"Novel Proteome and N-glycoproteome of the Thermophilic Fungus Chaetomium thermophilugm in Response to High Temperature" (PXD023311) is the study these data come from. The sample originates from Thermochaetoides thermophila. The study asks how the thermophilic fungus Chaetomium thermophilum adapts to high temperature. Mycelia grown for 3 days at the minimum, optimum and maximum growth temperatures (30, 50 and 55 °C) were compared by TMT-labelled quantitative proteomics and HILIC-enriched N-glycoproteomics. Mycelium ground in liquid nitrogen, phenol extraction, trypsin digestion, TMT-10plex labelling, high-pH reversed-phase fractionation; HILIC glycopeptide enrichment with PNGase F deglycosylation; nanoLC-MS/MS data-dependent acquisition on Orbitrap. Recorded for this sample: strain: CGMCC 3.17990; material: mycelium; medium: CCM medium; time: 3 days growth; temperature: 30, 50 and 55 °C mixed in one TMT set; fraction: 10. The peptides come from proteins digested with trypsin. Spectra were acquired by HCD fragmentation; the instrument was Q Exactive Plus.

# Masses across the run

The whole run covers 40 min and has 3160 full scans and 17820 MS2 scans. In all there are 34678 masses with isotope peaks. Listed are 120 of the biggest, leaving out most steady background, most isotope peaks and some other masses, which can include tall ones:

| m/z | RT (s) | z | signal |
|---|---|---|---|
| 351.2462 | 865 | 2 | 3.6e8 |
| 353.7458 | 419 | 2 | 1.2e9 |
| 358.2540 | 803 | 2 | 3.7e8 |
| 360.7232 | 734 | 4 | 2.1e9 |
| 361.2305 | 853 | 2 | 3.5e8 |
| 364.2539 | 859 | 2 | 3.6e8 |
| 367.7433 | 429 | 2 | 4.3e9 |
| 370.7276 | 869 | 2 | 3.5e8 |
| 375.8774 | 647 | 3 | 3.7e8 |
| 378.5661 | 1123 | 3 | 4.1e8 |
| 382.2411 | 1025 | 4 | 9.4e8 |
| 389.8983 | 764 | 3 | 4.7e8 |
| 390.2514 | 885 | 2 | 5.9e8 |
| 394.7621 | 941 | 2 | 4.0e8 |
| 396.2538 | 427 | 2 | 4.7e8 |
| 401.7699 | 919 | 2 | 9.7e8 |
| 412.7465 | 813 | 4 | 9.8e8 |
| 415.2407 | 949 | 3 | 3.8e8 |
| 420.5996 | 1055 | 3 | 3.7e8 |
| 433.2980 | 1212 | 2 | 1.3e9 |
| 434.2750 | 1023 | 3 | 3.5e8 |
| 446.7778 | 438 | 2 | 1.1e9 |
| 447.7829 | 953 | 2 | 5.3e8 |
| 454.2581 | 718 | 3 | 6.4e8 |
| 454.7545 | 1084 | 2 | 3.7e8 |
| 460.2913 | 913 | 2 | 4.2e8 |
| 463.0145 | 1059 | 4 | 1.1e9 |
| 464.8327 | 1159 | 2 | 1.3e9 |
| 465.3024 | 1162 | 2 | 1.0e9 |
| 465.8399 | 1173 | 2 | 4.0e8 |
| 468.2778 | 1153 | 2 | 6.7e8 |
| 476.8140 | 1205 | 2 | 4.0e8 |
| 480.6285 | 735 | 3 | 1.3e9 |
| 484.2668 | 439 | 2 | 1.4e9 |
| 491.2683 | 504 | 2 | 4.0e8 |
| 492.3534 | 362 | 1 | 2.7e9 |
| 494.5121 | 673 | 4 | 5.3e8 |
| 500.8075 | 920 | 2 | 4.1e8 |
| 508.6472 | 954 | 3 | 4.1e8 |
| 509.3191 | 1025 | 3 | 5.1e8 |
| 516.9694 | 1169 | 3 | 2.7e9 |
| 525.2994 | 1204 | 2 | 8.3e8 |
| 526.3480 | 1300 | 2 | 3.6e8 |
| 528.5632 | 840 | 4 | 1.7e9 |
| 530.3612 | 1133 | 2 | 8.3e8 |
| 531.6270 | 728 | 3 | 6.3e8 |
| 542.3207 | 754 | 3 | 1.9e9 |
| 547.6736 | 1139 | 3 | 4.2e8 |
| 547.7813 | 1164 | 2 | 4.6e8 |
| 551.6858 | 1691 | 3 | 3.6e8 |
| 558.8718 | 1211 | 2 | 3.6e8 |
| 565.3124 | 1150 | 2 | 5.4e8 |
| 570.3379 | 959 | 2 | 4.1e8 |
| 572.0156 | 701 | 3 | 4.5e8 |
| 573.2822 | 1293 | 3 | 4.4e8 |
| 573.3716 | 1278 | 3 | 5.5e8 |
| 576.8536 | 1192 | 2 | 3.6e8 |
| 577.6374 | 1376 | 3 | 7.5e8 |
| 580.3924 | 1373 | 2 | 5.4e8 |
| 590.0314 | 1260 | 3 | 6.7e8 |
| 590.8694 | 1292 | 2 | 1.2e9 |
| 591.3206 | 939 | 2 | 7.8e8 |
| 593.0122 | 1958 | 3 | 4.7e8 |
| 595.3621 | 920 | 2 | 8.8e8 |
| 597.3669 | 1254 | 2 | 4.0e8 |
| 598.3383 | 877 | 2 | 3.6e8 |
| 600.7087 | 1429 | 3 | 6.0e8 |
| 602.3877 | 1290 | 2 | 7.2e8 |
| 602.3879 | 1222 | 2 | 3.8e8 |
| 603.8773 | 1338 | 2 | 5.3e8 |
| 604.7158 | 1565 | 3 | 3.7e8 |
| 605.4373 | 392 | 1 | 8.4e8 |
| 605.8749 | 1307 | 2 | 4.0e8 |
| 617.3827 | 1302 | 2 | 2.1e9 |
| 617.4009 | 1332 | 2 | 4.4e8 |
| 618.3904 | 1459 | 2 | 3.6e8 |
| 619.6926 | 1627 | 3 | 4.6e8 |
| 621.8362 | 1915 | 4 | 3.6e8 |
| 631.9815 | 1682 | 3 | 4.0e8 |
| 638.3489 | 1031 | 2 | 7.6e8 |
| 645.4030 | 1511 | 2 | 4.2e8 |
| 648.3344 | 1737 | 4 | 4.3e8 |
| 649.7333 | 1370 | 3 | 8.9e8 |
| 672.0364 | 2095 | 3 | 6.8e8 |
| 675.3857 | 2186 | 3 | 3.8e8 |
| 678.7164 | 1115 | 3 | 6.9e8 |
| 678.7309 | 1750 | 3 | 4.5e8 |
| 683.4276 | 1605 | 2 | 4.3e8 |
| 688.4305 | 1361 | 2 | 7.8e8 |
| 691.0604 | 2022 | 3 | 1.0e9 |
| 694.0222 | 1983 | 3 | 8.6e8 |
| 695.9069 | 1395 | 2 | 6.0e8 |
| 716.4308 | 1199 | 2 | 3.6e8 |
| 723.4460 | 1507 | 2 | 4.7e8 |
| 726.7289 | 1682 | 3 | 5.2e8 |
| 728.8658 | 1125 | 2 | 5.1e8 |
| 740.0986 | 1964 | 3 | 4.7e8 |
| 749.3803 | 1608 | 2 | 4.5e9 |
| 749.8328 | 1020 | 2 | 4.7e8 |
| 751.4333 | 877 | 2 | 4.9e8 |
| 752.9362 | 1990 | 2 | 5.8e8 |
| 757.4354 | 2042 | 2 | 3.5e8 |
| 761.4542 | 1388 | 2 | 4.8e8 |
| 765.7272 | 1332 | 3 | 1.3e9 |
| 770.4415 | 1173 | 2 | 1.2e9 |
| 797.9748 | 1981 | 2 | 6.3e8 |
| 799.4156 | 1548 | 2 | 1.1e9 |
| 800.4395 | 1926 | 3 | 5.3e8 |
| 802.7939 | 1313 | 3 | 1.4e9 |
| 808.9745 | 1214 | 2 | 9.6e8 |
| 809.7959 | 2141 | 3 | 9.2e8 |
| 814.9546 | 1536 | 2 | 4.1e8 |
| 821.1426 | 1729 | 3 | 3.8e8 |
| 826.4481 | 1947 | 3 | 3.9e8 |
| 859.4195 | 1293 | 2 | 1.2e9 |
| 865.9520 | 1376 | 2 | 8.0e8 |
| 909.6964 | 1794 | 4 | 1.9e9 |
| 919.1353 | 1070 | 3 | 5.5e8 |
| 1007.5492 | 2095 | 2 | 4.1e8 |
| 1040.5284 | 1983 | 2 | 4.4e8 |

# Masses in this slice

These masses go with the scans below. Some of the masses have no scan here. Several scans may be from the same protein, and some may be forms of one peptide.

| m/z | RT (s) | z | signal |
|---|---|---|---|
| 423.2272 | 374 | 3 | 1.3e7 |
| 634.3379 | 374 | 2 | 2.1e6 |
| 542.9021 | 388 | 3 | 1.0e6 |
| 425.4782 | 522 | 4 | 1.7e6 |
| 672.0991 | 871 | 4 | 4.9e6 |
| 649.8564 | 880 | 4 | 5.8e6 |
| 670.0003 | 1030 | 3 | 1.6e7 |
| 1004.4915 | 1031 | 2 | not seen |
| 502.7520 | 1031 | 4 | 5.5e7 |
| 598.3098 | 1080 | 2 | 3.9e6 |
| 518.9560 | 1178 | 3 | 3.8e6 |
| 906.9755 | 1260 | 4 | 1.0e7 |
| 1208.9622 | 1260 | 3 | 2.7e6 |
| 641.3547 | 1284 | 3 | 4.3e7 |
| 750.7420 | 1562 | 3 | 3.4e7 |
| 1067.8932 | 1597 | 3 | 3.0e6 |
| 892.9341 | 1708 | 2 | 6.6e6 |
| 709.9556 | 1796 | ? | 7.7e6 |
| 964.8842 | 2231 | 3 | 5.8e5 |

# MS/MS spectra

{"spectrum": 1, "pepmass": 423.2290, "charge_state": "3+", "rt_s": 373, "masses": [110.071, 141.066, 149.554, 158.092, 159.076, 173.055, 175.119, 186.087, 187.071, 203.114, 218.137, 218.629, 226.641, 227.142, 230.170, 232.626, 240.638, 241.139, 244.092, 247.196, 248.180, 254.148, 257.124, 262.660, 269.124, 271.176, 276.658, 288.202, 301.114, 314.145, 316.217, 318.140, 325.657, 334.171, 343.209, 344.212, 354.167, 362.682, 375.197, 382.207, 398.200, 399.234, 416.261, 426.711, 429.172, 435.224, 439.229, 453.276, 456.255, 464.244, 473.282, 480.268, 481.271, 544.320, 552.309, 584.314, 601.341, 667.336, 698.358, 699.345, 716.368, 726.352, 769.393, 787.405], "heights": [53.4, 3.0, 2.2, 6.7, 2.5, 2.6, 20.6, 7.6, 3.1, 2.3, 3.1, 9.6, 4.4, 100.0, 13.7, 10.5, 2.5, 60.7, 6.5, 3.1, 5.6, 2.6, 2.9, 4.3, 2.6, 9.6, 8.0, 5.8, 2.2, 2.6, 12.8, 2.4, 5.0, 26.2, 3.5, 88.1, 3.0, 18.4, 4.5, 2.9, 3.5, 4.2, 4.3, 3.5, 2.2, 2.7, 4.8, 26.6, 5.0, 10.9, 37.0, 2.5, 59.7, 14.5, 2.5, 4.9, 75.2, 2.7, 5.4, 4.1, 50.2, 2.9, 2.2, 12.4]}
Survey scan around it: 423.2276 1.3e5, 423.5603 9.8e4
Best candidate: [TMT6plex]-NHADGAGQLR
Match probability: 0.99
Marked peaks: immonium H = 110.071, y1-NH3 = 158.092, AD-CO internal = 159.076, DG internal = 173.055, y1 = 175.119, GQ internal = 186.087, AD internal = 187.071, intact tag = 230.170, b2-NH3^2 = 232.626, b2^2 = 241.139, ADG internal = 244.092, AGQ internal = 257.124, y2-NH3 = 271.176, b3^2 = 276.658, y2 = 288.202, DGAG internal = 301.114, GAGQ internal = 314.145, a1 = 316.217, b4-NH3^2 = 325.657, b4^2 = 334.171, b1 = 344.212, b5-NH3^2 = 354.167, b5^2 = 362.682, b6^2 = 398.200, y3-NH3 = 399.234, y3 = 416.261, b7^2 = 426.711, a2 = 453.276, y4-NH3 = 456.255, b2-NH3 = 464.244, y4 = 473.282, b2 = 481.271, y5 = 544.320, b3 = 552.309, y6-NH3 = 584.314, y6 = 601.341, b4 = 667.336, y7-H2O = 698.358, y7-NH3 = 699.345, y7 = 716.368, y8-H2O = 769.393, y8 = 787.405

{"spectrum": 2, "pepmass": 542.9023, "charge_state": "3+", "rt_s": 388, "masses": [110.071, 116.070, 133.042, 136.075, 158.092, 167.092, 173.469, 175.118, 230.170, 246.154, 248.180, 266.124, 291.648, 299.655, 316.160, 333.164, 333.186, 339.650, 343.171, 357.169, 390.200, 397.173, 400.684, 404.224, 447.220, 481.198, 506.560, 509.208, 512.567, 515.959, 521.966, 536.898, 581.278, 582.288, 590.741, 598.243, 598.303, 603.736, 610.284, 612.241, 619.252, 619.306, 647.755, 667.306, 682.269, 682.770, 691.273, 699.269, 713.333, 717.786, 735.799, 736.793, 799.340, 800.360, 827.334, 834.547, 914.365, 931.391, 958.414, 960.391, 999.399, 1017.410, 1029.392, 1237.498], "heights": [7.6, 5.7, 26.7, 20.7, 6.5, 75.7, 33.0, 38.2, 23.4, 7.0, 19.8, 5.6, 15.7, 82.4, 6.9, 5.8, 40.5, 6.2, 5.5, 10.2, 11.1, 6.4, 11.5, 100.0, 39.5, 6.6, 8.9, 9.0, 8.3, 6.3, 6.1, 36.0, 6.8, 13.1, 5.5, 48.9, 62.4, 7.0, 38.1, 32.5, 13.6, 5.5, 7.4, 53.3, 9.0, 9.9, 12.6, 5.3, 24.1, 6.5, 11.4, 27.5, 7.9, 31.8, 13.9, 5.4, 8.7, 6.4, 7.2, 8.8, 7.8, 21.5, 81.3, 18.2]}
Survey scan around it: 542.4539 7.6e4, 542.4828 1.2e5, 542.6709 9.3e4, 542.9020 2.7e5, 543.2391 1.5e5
Best candidate: [TMT6plex]-C[Carbamidomethyl]GYGC[Carbamidomethyl]SDH[Carbamidomethyl]ASAR
Match probability: 0.90
Marked peaks: immonium H = 110.071, immonium C(cam) = 133.042, immonium Y = 136.075, y1-NH3 = 158.092, y1 = 175.118, intact tag = 230.170, y2 = 246.154, H[Carbamidomethyl]A internal = 266.124, y5^2 = 299.655, y3-NH3 = 316.160, y3 = 333.186, y6^2 = 357.169, b1 = 390.200, y7^2 = 400.684, y4 = 404.224, b2 = 447.220, y9^2 = 509.208, precursor-H2O^3 = 536.898, y5-NH3 = 581.278, a3 = 582.288, y10^2 = 590.741, y5 = 598.303, b3 = 610.284, b8^2 = 612.241, y11^2 = 619.252, b9^2 = 647.755, b4 = 667.306, b10-H2O^2 = 682.269, b10-H2O^2+i = 682.770, b10^2 = 691.273, y6 = 713.333, b11-H2O^2 = 717.786, a5 = 799.340, y7 = 800.360, b5 = 827.334, b6 = 914.365, y8 = 960.391, y9-H2O = 999.399, y9 = 1017.410, b7 = 1029.392, y11 = 1237.498

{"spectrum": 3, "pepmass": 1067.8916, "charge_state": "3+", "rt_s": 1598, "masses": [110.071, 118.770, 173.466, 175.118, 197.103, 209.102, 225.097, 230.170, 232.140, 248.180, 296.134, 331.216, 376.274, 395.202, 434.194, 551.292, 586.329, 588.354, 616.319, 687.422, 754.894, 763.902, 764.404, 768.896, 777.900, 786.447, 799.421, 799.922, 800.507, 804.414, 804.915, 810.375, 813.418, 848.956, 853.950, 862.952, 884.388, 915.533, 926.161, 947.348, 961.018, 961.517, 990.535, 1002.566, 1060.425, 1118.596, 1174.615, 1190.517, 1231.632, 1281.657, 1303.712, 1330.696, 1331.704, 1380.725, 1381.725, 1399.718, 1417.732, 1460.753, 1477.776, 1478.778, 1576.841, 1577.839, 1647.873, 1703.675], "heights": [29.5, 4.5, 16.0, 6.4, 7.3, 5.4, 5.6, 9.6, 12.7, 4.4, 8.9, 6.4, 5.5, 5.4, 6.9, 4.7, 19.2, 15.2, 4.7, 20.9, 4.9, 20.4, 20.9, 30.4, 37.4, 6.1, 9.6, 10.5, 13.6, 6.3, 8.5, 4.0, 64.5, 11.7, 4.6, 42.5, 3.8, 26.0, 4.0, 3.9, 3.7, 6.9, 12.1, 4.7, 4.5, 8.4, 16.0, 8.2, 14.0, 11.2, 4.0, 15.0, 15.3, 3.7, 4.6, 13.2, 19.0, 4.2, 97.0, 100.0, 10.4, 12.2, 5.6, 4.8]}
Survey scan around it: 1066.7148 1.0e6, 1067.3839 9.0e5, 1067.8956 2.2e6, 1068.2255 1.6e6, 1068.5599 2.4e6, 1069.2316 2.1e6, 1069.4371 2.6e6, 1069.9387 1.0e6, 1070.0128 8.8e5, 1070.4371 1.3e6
Best candidate: [TMT6plex]-TTGVVLDSGDGVSHAVPVYQGFTVPNSIR
Match probability: 0.99
Marked peaks: immonium H = 110.071, y1 = 175.118, SH-CO internal = 197.103, HA internal = 209.102, SH internal = 225.097, intact tag = 230.170, SHA internal = 296.134, b1 = 331.216, VSHA internal = 395.202, y10-NH3^2 = 551.292, y5 = 586.329, b4 = 588.354, b5 = 687.422, b14-H2O^2 = 768.896, b14^2 = 777.900, y7 = 786.447, b6 = 800.507, b15-H2O^2 = 804.414, b15-H2O^2+i = 804.915, b15^2 = 813.418, b16-H2O^2 = 853.950, b16^2 = 862.952, b7 = 915.533, b18^2 = 961.018, b18^2+i = 961.517, y9 = 990.535, b8 = 1002.566, y10 = 1118.596, b10 = 1174.615, b11 = 1231.632, y11 = 1281.657, b12 = 1330.696, b12+i = 1331.704, y12 = 1380.725, y12+i = 1381.725, b13-H2O = 1399.718, b13 = 1417.732, y13-NH3 = 1460.753, y13 = 1477.776, y13+i = 1478.778, y14 = 1576.841, y14+i = 1577.839, y15 = 1647.873

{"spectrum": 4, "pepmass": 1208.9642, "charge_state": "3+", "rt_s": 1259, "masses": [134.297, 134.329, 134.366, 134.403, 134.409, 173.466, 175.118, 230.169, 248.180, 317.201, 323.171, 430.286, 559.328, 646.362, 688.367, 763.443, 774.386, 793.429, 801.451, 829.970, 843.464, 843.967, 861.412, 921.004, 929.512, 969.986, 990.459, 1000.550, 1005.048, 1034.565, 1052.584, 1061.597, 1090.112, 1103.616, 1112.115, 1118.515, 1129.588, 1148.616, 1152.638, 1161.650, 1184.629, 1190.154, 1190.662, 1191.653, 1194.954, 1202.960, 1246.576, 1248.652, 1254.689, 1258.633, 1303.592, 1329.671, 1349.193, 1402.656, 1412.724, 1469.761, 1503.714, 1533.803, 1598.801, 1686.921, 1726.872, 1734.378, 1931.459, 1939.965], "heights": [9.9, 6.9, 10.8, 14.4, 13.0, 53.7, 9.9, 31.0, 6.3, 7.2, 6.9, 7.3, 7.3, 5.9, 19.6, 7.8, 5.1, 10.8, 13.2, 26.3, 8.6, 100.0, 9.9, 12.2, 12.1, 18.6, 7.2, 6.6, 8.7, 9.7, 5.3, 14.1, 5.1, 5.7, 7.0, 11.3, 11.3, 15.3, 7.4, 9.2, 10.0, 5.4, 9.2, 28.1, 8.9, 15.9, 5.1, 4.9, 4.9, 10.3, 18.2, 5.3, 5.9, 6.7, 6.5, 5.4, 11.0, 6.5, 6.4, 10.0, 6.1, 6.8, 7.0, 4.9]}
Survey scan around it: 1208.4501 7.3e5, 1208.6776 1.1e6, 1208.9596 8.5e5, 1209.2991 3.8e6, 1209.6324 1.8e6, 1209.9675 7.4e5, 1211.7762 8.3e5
Best candidate: [TMT6plex]-SLEEIQAEEAK[TMT6plex]PGPAITVGQGAESSGAGQQAR
Match probability: 0.99
Marked peaks: y1 = 175.118, intact tag = 230.169, b1 = 317.201, PGPA internal = 323.171, b2 = 430.286, b3 = 559.328, b4 = 688.367, y8 = 774.386, b5 = 801.451, b11^2 = 843.967, y9 = 861.412, b13^2 = 921.004, b6 = 929.512, y21^2 = 969.986, y10 = 990.459, b7 = 1000.550, b15^2 = 1005.048, b16-H2O^2 = 1052.584, b16^2 = 1061.597, b17^2 = 1112.115, y12 = 1118.515, b8 = 1129.588, y22^2 = 1148.616, b18-H2O^2 = 1152.638, b18^2 = 1161.650, b19^2 = 1190.154, b19^2+i = 1190.662, precursor-H2O^3 = 1202.960, y13 = 1246.576, y24^2 = 1248.652, b9 = 1258.633, y14 = 1303.592, b10 = 1329.671, y15 = 1402.656, y27^2 = 1412.724, b25^2 = 1469.761, y16 = 1503.714, b27^2 = 1533.803, y17-H2O = 1598.801, b11 = 1686.921

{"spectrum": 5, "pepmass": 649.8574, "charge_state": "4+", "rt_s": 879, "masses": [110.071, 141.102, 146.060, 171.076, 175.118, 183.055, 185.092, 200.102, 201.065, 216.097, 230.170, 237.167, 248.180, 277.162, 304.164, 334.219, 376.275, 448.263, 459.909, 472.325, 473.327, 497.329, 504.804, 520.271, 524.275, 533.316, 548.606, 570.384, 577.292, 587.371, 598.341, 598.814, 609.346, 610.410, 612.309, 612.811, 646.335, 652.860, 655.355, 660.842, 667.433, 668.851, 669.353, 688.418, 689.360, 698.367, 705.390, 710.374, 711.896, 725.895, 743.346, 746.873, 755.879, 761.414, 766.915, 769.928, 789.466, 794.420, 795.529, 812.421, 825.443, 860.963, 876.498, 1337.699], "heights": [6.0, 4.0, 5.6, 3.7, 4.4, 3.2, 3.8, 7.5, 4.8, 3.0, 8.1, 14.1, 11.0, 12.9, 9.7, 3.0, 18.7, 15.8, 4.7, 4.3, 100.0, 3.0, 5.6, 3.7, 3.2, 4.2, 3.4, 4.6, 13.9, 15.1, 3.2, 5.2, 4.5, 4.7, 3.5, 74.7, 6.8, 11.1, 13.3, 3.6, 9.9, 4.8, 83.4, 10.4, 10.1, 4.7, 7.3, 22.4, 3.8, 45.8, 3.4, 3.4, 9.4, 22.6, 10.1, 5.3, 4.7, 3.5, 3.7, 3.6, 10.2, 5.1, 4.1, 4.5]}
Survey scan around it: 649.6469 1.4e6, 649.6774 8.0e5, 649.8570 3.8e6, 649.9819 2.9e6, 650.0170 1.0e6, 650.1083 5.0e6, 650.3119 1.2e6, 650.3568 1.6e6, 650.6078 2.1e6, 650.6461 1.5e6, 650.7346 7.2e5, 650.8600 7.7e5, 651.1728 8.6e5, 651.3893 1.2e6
Best candidate: [TMT6plex]-VSH[Carbamidomethyl]QTEANALIAQASTTNPK[TMT6plex]
Match probability: 0.45
Other candidates: [TMT6plex]-VSHQTE[Carbamidomethyl]ANALIAQASTTNPK[TMT6plex] (prob. 0.20)
The doubt is over which residue is modified.
Marked peaks, assuming the first: immonium H = 110.071, AQ internal = 200.102, TN internal = 216.097, intact tag = 230.170, y2^2 = 237.167, y1 = 376.275, y2 = 473.327, b7^2 = 520.271, b8^2 = 577.292, y3 = 587.371, b9^2 = 612.811, b10-NH3^2 = 660.842, b10^2 = 669.353, y4 = 688.418, b11^2 = 725.895, b12^2 = 761.414, y5 = 789.466, b13^2 = 825.443, b14^2 = 860.963, y6 = 876.498, b10 = 1337.699

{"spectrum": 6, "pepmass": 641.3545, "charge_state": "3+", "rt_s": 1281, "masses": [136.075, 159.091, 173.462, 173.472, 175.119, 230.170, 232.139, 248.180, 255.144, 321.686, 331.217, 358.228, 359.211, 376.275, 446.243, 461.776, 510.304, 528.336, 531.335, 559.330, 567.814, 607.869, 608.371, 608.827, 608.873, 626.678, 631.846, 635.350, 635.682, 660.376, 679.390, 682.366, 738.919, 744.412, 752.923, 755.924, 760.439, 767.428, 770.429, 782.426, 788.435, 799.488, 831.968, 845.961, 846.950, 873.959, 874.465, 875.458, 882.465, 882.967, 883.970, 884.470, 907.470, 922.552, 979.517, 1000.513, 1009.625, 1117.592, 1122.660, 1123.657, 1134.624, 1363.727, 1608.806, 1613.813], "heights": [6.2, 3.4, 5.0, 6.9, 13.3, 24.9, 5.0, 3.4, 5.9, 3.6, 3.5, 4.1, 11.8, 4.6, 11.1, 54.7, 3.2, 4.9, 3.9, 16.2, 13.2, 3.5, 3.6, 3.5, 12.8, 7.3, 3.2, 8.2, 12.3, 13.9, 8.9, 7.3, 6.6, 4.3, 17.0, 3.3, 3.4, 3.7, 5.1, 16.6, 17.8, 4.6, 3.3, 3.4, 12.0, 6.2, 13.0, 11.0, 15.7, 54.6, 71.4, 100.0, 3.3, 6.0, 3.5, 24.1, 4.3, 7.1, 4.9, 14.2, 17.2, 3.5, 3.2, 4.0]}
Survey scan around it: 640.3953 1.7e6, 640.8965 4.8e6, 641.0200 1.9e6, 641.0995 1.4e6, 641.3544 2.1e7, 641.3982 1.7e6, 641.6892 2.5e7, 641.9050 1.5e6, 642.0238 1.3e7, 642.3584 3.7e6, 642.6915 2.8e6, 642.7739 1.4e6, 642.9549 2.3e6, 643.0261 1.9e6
Best candidate: [TMT6plex]-ESITQPDK[TMT6plex]FWGR
Match probability: 0.99
Marked peaks: immonium W = 159.091, y1 = 175.119, intact tag = 230.170, y2 = 232.139, a1 = 331.217, b1 = 359.211, b2 = 446.243, y5^2 = 461.776, a3 = 531.335, b3 = 559.330, y7^2 = 567.814, y8^2 = 631.846, precursor-H2O^3 = 635.350, precursor-NH3^3 = 635.682, b4 = 660.376, b8^2 = 679.390, y9^2 = 682.366, b9-NH3^2 = 744.412, b9^2 = 752.923, a5 = 760.439, b5-H2O = 770.429, y11^2 = 782.426, b5 = 788.435, b10^2 = 845.961, b11^2 = 874.465, y5 = 922.552, b7 = 1000.513, y7-NH3 = 1117.592, y7 = 1134.624, y9 = 1363.727

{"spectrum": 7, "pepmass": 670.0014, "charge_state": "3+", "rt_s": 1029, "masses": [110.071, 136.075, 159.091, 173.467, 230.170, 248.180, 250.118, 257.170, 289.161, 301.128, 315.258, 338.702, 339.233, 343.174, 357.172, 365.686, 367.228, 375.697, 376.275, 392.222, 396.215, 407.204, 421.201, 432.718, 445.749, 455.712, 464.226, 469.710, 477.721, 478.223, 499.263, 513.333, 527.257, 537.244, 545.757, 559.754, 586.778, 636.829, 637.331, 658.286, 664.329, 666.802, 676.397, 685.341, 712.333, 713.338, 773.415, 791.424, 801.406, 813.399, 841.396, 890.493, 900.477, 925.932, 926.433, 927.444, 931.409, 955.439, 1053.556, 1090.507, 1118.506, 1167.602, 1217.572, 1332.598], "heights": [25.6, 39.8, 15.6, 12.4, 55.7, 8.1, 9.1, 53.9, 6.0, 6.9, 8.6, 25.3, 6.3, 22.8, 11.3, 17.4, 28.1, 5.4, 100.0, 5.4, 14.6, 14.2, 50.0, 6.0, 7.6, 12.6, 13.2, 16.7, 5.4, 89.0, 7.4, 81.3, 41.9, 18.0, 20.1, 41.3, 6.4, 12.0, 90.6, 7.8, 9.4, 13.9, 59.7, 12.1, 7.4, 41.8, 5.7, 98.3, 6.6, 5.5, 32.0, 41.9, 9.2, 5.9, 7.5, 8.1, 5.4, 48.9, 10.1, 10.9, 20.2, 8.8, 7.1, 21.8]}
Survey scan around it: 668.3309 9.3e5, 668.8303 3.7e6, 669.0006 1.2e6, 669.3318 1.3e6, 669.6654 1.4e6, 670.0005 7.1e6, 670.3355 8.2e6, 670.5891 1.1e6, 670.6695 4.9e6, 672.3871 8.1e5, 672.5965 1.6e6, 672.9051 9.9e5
Best candidate: [TMT6plex]-HC[Carbamidomethyl]WQNYVDYHK[TMT6plex]
Match probability: 0.99
Marked peaks: immonium H = 110.071, immonium Y = 136.075, immonium W = 159.091, intact tag = 230.170, y2^2 = 257.170, YH internal = 301.128, y3^2 = 338.702, a1 = 339.233, b3^2 = 357.172, b1 = 367.228, y1 = 376.275, y4^2 = 396.215, b4^2 = 421.201, y5^2 = 445.749, b5-NH3^2 = 469.710, b5^2 = 478.223, a2 = 499.263, y2 = 513.333, b2 = 527.257, b6^2 = 559.754, b8-NH3^2 = 658.286, precursor-NH3^3 = 664.329, b8^2 = 666.802, y3 = 676.397, a3 = 685.341, b3 = 713.338, y4-H2O = 773.415, y4 = 791.424, a4 = 813.399, b4 = 841.396, y5 = 890.493, a5 = 927.444, b5 = 955.439, y6 = 1053.556, a6 = 1090.507, b6 = 1118.506, y7 = 1167.602, b7 = 1217.572, b8 = 1332.598

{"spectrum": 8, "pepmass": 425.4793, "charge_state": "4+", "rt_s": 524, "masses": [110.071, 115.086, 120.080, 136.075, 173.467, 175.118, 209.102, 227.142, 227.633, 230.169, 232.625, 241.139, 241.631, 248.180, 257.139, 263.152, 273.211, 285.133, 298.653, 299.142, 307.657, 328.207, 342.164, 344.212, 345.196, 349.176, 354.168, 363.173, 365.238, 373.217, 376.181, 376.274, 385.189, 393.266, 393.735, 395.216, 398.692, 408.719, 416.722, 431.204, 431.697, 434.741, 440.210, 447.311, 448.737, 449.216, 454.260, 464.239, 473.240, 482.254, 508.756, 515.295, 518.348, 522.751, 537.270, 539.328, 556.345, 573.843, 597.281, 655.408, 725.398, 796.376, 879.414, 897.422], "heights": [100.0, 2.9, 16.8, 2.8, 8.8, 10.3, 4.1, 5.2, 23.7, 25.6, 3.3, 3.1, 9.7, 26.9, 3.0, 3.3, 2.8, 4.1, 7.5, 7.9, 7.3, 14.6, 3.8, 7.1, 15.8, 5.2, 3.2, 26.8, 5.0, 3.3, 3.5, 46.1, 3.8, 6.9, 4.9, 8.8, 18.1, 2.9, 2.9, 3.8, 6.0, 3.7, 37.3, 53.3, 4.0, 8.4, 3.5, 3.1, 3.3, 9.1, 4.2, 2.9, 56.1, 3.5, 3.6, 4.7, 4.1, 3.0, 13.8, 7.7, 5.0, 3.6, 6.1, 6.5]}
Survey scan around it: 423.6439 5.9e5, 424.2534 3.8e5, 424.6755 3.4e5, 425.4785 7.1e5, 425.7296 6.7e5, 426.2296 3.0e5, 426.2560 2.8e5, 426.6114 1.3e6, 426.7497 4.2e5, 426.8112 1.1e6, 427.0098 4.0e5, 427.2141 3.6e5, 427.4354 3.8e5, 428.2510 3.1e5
Best candidate: [TMT6plex]-N[Deamidated]HDQATFHAAK[TMT6plex]
Match probability: 0.99
Marked peaks: immonium H = 110.071, immonium F = 120.080, HA internal = 209.102, intact tag = 230.169, b2-H2O^2 = 232.625, b2^2 = 241.631, FH-CO internal = 257.139, FH internal = 285.133, b3^2 = 299.142, y4^2 = 328.207, b1 = 345.196, b4-H2O^2 = 354.168, b4^2 = 363.173, y1 = 376.274, b5^2 = 398.692, b6-H2O^2 = 440.210, y2 = 447.311, b6^2 = 449.216, a2 = 454.260, b2-H2O = 464.239, b2 = 482.254, y3 = 518.348, b7^2 = 522.751, b3 = 597.281, y4 = 655.408, b5 = 796.376, b6-H2O = 879.414, b6 = 897.422

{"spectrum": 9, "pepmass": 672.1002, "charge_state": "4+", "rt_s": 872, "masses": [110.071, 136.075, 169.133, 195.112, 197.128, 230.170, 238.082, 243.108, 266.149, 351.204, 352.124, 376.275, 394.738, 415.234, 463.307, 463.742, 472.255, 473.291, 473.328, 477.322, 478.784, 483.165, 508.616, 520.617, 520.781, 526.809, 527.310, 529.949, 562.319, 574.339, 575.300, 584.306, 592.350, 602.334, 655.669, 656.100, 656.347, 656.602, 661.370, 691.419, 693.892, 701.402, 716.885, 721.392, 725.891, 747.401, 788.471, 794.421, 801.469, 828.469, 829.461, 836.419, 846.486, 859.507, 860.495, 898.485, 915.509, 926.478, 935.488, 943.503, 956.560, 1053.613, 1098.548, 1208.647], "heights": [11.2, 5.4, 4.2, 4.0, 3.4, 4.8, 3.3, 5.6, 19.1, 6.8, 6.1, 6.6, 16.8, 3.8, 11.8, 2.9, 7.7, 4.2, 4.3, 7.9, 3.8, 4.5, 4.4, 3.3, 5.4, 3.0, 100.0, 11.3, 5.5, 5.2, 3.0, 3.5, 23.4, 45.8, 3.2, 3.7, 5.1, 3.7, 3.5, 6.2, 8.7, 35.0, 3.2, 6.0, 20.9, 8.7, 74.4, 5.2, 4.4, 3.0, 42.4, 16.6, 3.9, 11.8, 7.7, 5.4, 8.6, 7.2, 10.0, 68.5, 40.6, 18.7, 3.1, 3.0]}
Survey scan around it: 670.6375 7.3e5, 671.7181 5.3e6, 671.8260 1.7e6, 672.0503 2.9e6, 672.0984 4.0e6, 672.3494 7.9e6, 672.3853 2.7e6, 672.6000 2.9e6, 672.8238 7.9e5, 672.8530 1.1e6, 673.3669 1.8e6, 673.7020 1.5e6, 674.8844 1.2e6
Best candidate: [TMT6plex]-K[TMT6plex]FM[Oxidation]QNPTEHYVDEDTK[TMT6plex]
Match probability: 0.99
Marked peaks: immonium H = 110.071, immonium Y = 136.075, intact tag = 230.170, y1 = 376.275, y2 = 477.322, b9^3 = 529.949, b5^2 = 562.319, y3-H2O = 574.339, b10^3 = 584.306, y3 = 592.350, b6-NH3^2 = 602.334, b12^3 = 655.669, precursor-CH4SO^4 = 656.100, precursor-CH4SO^4+i = 656.347, precursor-CH4SO^4+2i = 656.602, b7^2 = 661.370, b8-H2O^2 = 716.885, y4 = 721.392, b8^2 = 725.891, b9^2 = 794.421, y5 = 836.419, y6 = 935.488, y7 = 1098.548

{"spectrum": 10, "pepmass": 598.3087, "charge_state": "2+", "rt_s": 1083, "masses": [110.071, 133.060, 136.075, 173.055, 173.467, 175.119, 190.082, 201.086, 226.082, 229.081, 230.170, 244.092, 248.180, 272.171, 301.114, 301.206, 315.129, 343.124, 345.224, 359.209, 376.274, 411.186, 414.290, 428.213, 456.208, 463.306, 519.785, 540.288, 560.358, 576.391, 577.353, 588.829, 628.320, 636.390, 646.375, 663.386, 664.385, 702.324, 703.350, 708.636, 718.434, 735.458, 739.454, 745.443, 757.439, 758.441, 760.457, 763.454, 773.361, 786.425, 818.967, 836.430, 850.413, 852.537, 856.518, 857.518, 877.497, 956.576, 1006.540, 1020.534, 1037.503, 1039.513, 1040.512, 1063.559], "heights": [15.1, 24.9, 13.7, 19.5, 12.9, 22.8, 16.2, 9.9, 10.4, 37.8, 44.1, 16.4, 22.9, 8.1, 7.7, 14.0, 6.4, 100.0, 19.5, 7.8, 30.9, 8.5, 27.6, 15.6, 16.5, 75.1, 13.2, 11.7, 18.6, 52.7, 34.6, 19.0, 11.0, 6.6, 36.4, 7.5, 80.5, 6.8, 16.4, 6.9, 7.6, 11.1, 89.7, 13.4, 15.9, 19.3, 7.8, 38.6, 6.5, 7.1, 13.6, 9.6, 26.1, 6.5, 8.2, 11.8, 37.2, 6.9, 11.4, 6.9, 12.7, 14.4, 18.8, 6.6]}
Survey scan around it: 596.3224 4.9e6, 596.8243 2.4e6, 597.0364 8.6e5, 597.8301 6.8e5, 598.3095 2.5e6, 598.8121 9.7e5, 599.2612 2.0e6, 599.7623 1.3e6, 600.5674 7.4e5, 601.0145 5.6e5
Best candidate: [TMT6plex]-AIYSVNEGN
Match probability: 0.99
Marked peaks: y1 = 133.060, immonium Y = 136.075, y2-NH3 = 173.055, y2 = 190.082, intact tag = 230.170, y3-H2O = 301.114, b1 = 301.206, b2 = 414.290, b3 = 577.353, a4 = 636.390, b4-H2O = 646.375, b4 = 664.385, a5 = 735.458, b5-H2O = 745.443, b5 = 763.454, b6 = 877.497, b7 = 1006.540, b8 = 1063.559

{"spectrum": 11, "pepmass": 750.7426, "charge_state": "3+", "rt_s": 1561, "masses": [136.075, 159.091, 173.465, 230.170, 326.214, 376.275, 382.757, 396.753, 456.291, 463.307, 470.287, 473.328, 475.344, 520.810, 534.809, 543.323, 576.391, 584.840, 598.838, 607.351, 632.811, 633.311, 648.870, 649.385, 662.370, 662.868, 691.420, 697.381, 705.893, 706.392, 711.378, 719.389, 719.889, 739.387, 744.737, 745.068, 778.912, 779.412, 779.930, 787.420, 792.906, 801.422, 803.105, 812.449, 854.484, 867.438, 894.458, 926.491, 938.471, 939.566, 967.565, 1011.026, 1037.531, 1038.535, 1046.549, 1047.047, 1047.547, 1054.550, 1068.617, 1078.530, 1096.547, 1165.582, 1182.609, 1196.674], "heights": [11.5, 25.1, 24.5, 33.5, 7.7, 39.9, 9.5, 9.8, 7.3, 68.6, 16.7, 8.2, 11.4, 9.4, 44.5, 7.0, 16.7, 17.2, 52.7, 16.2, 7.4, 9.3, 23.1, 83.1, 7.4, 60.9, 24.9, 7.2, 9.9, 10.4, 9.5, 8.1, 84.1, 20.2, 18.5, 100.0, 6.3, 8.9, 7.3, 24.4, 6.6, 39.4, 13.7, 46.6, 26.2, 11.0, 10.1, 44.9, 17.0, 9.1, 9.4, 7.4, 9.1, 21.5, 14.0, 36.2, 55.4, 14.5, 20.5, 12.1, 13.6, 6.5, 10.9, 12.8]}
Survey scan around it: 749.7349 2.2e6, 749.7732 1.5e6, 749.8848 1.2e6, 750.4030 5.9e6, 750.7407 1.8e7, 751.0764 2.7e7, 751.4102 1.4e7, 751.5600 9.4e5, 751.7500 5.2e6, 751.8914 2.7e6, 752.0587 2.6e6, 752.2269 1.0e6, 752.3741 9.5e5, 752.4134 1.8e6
Best candidate: [TMT6plex]-STYGTQAGTWLYN[Deamidated]TVK[TMT6plex] at M+1
Match probability: 0.80
Marked peaks: immonium Y = 136.075, immonium W = 159.091, intact tag = 230.170, y1 = 376.275, y2 = 475.344, y3 = 576.391, y4 = 691.420, b5 = 739.387, y5 = 854.484, b6 = 867.438, b7 = 938.471, y6 = 967.565, b9-H2O = 1078.530, b9 = 1096.547

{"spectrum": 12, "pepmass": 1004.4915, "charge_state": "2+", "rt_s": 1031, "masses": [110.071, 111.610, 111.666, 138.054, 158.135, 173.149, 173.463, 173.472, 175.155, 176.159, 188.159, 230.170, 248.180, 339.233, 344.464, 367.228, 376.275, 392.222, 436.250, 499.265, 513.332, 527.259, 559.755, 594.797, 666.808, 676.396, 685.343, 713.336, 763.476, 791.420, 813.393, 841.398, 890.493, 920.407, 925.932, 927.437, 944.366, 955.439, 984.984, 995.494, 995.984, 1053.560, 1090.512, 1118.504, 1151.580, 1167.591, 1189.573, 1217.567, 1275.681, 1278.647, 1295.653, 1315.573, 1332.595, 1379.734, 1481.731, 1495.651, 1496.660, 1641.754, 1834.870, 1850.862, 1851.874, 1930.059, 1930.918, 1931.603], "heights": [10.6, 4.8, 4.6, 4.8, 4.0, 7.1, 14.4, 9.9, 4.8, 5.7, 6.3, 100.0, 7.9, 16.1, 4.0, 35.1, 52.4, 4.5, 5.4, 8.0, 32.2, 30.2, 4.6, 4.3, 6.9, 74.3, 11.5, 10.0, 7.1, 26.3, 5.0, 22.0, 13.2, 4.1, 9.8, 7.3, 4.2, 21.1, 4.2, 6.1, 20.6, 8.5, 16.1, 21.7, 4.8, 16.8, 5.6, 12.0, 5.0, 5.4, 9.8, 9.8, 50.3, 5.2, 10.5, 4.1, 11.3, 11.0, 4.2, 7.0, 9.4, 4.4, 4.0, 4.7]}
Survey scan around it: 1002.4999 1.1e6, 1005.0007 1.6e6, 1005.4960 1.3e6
Same neutral mass as scan 7, in a different charge state and at about the same time. Recurring here: that scan's b8^2, y1, y2, y3, y4, y5, y6 and y7.
Best candidate: [TMT6plex]-HC[Carbamidomethyl]WQNYVDYHK[TMT6plex]
Match probability: 0.99
Marked peaks: immonium H = 110.071, intact tag = 230.170, a1 = 339.233, b1 = 367.228, y1 = 376.275, a2 = 499.265, y2 = 513.332, b2 = 527.259, b6^2 = 559.755, b8^2 = 666.808, y3 = 676.396, a3 = 685.343, b3 = 713.336, y4 = 791.420, b4 = 841.398, y5 = 890.493, a5 = 927.437, b5 = 955.439, precursor-H2O^2 = 995.494, precursor-NH3^2 = 995.984, y6 = 1053.560, a6 = 1090.512, b6 = 1118.504, y7 = 1167.591, a7 = 1189.573, b7 = 1217.567, y8 = 1295.653, b8-NH3 = 1315.573, b8 = 1332.595, y9 = 1481.731, b9 = 1495.651, y10 = 1641.754

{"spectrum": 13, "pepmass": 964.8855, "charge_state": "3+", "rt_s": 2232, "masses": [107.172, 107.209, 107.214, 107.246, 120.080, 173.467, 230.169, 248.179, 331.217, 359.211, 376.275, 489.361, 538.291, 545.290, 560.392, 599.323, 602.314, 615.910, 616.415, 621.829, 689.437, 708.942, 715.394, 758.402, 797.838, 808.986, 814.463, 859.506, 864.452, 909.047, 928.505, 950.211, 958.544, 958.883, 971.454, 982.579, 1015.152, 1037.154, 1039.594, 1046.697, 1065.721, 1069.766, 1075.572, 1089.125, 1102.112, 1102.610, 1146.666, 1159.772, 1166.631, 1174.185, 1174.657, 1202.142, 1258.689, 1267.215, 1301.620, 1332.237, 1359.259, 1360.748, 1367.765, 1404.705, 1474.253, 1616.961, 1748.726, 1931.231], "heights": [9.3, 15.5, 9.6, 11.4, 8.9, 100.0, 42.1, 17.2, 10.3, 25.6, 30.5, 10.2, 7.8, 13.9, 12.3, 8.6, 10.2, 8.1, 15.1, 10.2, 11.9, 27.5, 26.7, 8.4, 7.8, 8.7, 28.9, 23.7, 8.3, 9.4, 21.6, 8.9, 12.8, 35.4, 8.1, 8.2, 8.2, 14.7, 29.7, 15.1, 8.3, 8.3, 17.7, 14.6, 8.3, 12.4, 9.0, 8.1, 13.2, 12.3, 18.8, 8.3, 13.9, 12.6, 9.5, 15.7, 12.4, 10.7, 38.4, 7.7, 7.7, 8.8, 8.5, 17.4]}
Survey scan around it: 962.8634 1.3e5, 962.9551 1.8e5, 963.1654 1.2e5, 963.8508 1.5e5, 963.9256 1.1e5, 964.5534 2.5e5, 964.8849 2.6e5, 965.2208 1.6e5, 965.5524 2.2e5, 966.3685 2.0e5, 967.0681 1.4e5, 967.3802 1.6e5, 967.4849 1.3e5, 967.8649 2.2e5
Best candidate: [TMT6plex]-EWGLVNFVTAEGEALK[TMT6plex]EALK[TMT6plex] at M+1
Match probability: 0.99
Marked peaks: immonium F = 120.080, intact tag = 230.169, a1 = 331.217, b1 = 359.211, y1 = 376.275, y2 = 489.361, b2 = 545.290, y3 = 560.392, b3 = 602.314, y7^2 = 615.910, y7^2+i = 616.415, y4 = 689.437, y9^2 = 708.942, b4 = 715.394, y11^2 = 808.986, b5 = 814.463, y12^2 = 859.506, y13^2 = 909.047, b6 = 928.505, precursor-H2O^3 = 958.544, precursor-NH3^3 = 958.883, y14^2 = 982.579, y15^2 = 1039.594, y5 = 1046.697, b7 = 1075.572, y16^2 = 1089.125, b16^2 = 1102.112, b16^2+i = 1102.610, y6 = 1159.772, b17^2 = 1166.631, y18^2 = 1174.185, b8 = 1174.657, b18^2 = 1202.142, b19^2 = 1258.689, y19^2 = 1267.215, y11 = 1616.961

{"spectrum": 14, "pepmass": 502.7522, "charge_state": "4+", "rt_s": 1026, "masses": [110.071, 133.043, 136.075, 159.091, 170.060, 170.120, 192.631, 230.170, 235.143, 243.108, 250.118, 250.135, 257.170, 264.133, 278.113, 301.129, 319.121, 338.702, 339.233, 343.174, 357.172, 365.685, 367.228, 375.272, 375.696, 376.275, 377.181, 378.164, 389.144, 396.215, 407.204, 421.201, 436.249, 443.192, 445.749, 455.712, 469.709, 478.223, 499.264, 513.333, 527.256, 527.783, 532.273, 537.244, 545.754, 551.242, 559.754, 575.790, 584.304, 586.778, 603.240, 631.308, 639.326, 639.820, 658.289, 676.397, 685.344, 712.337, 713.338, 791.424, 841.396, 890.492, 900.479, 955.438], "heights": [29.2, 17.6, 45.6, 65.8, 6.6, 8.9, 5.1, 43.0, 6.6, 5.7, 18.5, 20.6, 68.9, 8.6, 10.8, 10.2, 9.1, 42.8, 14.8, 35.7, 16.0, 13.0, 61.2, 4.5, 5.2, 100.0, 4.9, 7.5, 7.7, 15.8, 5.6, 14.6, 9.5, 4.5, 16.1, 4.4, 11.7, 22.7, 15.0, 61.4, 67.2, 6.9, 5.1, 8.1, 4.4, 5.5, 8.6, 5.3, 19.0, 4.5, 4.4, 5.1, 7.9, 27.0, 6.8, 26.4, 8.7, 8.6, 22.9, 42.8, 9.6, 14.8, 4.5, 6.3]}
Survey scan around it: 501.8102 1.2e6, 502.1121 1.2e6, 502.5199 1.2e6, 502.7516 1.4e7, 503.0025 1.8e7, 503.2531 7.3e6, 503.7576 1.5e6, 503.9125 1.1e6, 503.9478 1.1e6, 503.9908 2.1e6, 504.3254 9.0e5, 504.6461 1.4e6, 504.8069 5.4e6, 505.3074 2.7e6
Same neutral mass as scan 7, in a different charge state and at about the same time. Shared peaks include that scan's y2, y2^2, y3, y3^2, y4, y4^2, y5 and y5^2.
Best candidate: [TMT6plex]-HC[Carbamidomethyl]WQNYVDYHK[TMT6plex]
Match probability: 0.99
Marked peaks: immonium H = 110.071, immonium C(cam) = 133.043, immonium Y = 136.075, immonium W = 159.091, intact tag = 230.170, QN internal = 243.108, NY-CO internal = 250.118, y2^2 = 257.170, b2^2 = 264.133, NY internal = 278.113, YH internal = 301.129, y3^2 = 338.702, a1 = 339.233, b3^2 = 357.172, b1 = 367.228, y1 = 376.275, NYV internal = 377.181, YVD internal = 378.164, y4^2 = 396.215, b4^2 = 421.201, y5^2 = 445.749, b5-NH3^2 = 469.709, b5^2 = 478.223, a2 = 499.264, y2 = 513.333, b2 = 527.256, b6-NH3^2 = 551.242, b6^2 = 559.754, y7-NH3^2 = 575.790, y7^2 = 584.304, y8-H2O^2 = 639.326, y8-NH3^2 = 639.820, b8-NH3^2 = 658.289, y3 = 676.397, a3 = 685.344, b3 = 713.338, y4 = 791.424, b4 = 841.396, y5 = 890.492, b5 = 955.438

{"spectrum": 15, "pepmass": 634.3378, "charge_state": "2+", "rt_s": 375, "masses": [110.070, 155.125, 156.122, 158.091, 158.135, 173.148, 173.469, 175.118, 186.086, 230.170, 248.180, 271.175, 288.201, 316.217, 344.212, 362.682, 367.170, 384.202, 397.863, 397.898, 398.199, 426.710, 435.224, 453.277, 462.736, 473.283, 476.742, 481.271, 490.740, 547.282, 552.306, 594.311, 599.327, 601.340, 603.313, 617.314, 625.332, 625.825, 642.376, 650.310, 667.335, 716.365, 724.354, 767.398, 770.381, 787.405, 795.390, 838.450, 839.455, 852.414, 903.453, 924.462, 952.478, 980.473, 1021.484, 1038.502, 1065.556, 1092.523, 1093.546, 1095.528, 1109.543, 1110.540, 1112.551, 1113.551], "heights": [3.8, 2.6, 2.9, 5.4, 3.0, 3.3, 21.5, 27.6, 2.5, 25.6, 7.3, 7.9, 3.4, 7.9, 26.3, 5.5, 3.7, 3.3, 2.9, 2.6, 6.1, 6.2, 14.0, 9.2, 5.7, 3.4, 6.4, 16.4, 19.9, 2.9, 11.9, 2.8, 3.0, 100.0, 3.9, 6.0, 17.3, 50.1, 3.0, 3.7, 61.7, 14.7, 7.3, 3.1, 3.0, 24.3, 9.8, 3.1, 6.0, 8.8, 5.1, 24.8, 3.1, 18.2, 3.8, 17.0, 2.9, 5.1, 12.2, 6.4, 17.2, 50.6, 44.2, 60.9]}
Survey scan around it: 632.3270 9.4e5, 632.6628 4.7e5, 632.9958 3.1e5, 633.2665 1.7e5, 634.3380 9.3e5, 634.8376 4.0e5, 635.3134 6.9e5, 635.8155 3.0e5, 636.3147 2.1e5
Same neutral mass as scan 1, in a different charge state and at about the same time. The peaks in common include scan 1's b6^2, b7^2, y1, y2, y4, y6, y7 and y8.
Best candidate: [TMT6plex]-NHADGAGQLR
Match probability: 0.99
Marked peaks: immonium H = 110.070, y1-NH3 = 158.091, y1 = 175.118, GQ internal = 186.086, intact tag = 230.170, y2-NH3 = 271.175, y2 = 288.201, a1 = 316.217, b1 = 344.212, b5^2 = 362.682, b6^2 = 398.199, b7^2 = 426.710, a2 = 453.277, y9^2 = 462.736, y4 = 473.283, b2 = 481.271, b8^2 = 490.740, b9^2 = 547.282, b3 = 552.306, y6 = 601.340, precursor-H2O^2 = 625.332, precursor-NH3^2 = 625.825, b4-NH3 = 650.310, b4 = 667.335, y7 = 716.365, b5 = 724.354, a6 = 767.398, y8-NH3 = 770.381, y8 = 787.405, b6 = 795.390, b7 = 852.414, y9 = 924.462, a8 = 952.478, b8 = 980.473, a9 = 1065.556, b9 = 1093.546

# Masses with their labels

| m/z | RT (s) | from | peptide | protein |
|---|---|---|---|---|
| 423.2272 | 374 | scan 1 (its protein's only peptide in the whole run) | [TMT6plex]-NHADGAGQLR | Enoyl-CoA hydratase-like protein (G0S6S3) (rests on one peptide) |
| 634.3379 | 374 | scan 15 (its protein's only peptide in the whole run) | [TMT6plex]-NHADGAGQLR | Enoyl-CoA hydratase-like protein (G0S6S3) (rests on one peptide) |
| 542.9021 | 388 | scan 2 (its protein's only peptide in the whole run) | [TMT6plex]-C[Carbamidomethyl]GYGC[Carbamidomethyl]SDH[Carbamidomethyl]ASAR | Peptide hydrolase (G0S9N1) (rests on one peptide) |
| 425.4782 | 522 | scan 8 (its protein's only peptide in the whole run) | [TMT6plex]-N[Deamidated]HDQATFHAAK[TMT6plex] | C2H2-type domain-containing protein (G0SEG7) (rests on one peptide) |
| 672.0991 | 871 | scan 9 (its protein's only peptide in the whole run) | [TMT6plex]-K[TMT6plex]FM[Oxidation]QNPTEHYVDEDTK[TMT6plex] | ATP-dependent RNA helicase SUB2 (G0S189) (rests on one peptide) |
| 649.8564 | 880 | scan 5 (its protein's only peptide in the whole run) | [TMT6plex]-VSH[Carbamidomethyl]QTEANALIAQASTTNPK[TMT6plex] (only a guess) | Peptide hydrolase (G0S9N1), if the peptide is right (rests on one peptide) |
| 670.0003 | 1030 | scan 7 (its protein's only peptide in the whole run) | [TMT6plex]-HC[Carbamidomethyl]WQNYVDYHK[TMT6plex] | Cytochrome c oxidase subunit (G0RZE0) (rests on one peptide) |
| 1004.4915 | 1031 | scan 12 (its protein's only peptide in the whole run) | [TMT6plex]-HC[Carbamidomethyl]WQNYVDYHK[TMT6plex] | Cytochrome c oxidase subunit (G0RZE0) (rests on one peptide) |
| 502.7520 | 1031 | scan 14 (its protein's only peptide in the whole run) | [TMT6plex]-HC[Carbamidomethyl]WQNYVDYHK[TMT6plex] | Cytochrome c oxidase subunit (G0RZE0) (rests on one peptide) |
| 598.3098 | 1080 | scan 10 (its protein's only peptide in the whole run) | [TMT6plex]-AIYSVNEGN | Fructose-1,6-bisphosphatase (G0SAJ0) (rests on one peptide) |
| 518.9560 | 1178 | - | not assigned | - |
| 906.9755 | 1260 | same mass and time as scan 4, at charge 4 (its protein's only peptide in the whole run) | [TMT6plex]-SLEEIQAEEAK[TMT6plex]PGPAITVGQGAESSGAGQQAR | C2H2-type domain-containing protein (G0SEG7) (rests on one peptide) |
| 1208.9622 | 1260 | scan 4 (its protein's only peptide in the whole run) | [TMT6plex]-SLEEIQAEEAK[TMT6plex]PGPAITVGQGAESSGAGQQAR | C2H2-type domain-containing protein (G0SEG7) (rests on one peptide) |
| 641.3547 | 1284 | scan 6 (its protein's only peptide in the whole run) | [TMT6plex]-ESITQPDK[TMT6plex]FWGR | Acetyl-coenzyme A synthetase (G0RZW2) (rests on one peptide) |
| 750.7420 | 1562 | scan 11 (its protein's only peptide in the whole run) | [TMT6plex]-STYGTQAGTWLYN[Deamidated]TVK[TMT6plex] at M+1 (uncertain) | Peptide hydrolase (G0S9N1), if the peptide is right (rests on one peptide) |
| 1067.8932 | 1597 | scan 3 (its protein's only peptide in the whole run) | [TMT6plex]-TTGVVLDSGDGVSHAVPVYQGFTVPNSIR | Centractin (G0SE70) (rests on one peptide) |
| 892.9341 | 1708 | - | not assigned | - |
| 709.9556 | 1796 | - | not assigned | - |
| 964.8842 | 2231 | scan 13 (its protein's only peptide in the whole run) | [TMT6plex]-EWGLVNFVTAEGEALK[TMT6plex]EALK[TMT6plex] at M+1 | Enoyl-CoA hydratase-like protein (G0S6S3) (rests on one peptide) |

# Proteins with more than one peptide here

- Scans 1, 13 and 15: 2 peptides of Enoyl-CoA hydratase-like protein (CTHT_0035410, G0S6S3, Chaetomium thermophilum). These scans cover residues 85-94 and 191-210 of its 280 residues.
- Scans 4 and 8: 2 peptides of C2H2-type domain-containing protein (CTHT_0063690, G0SEG7, Chaetomium thermophilum). These scans cover residues 43-74 and 87-97 of its 545 residues.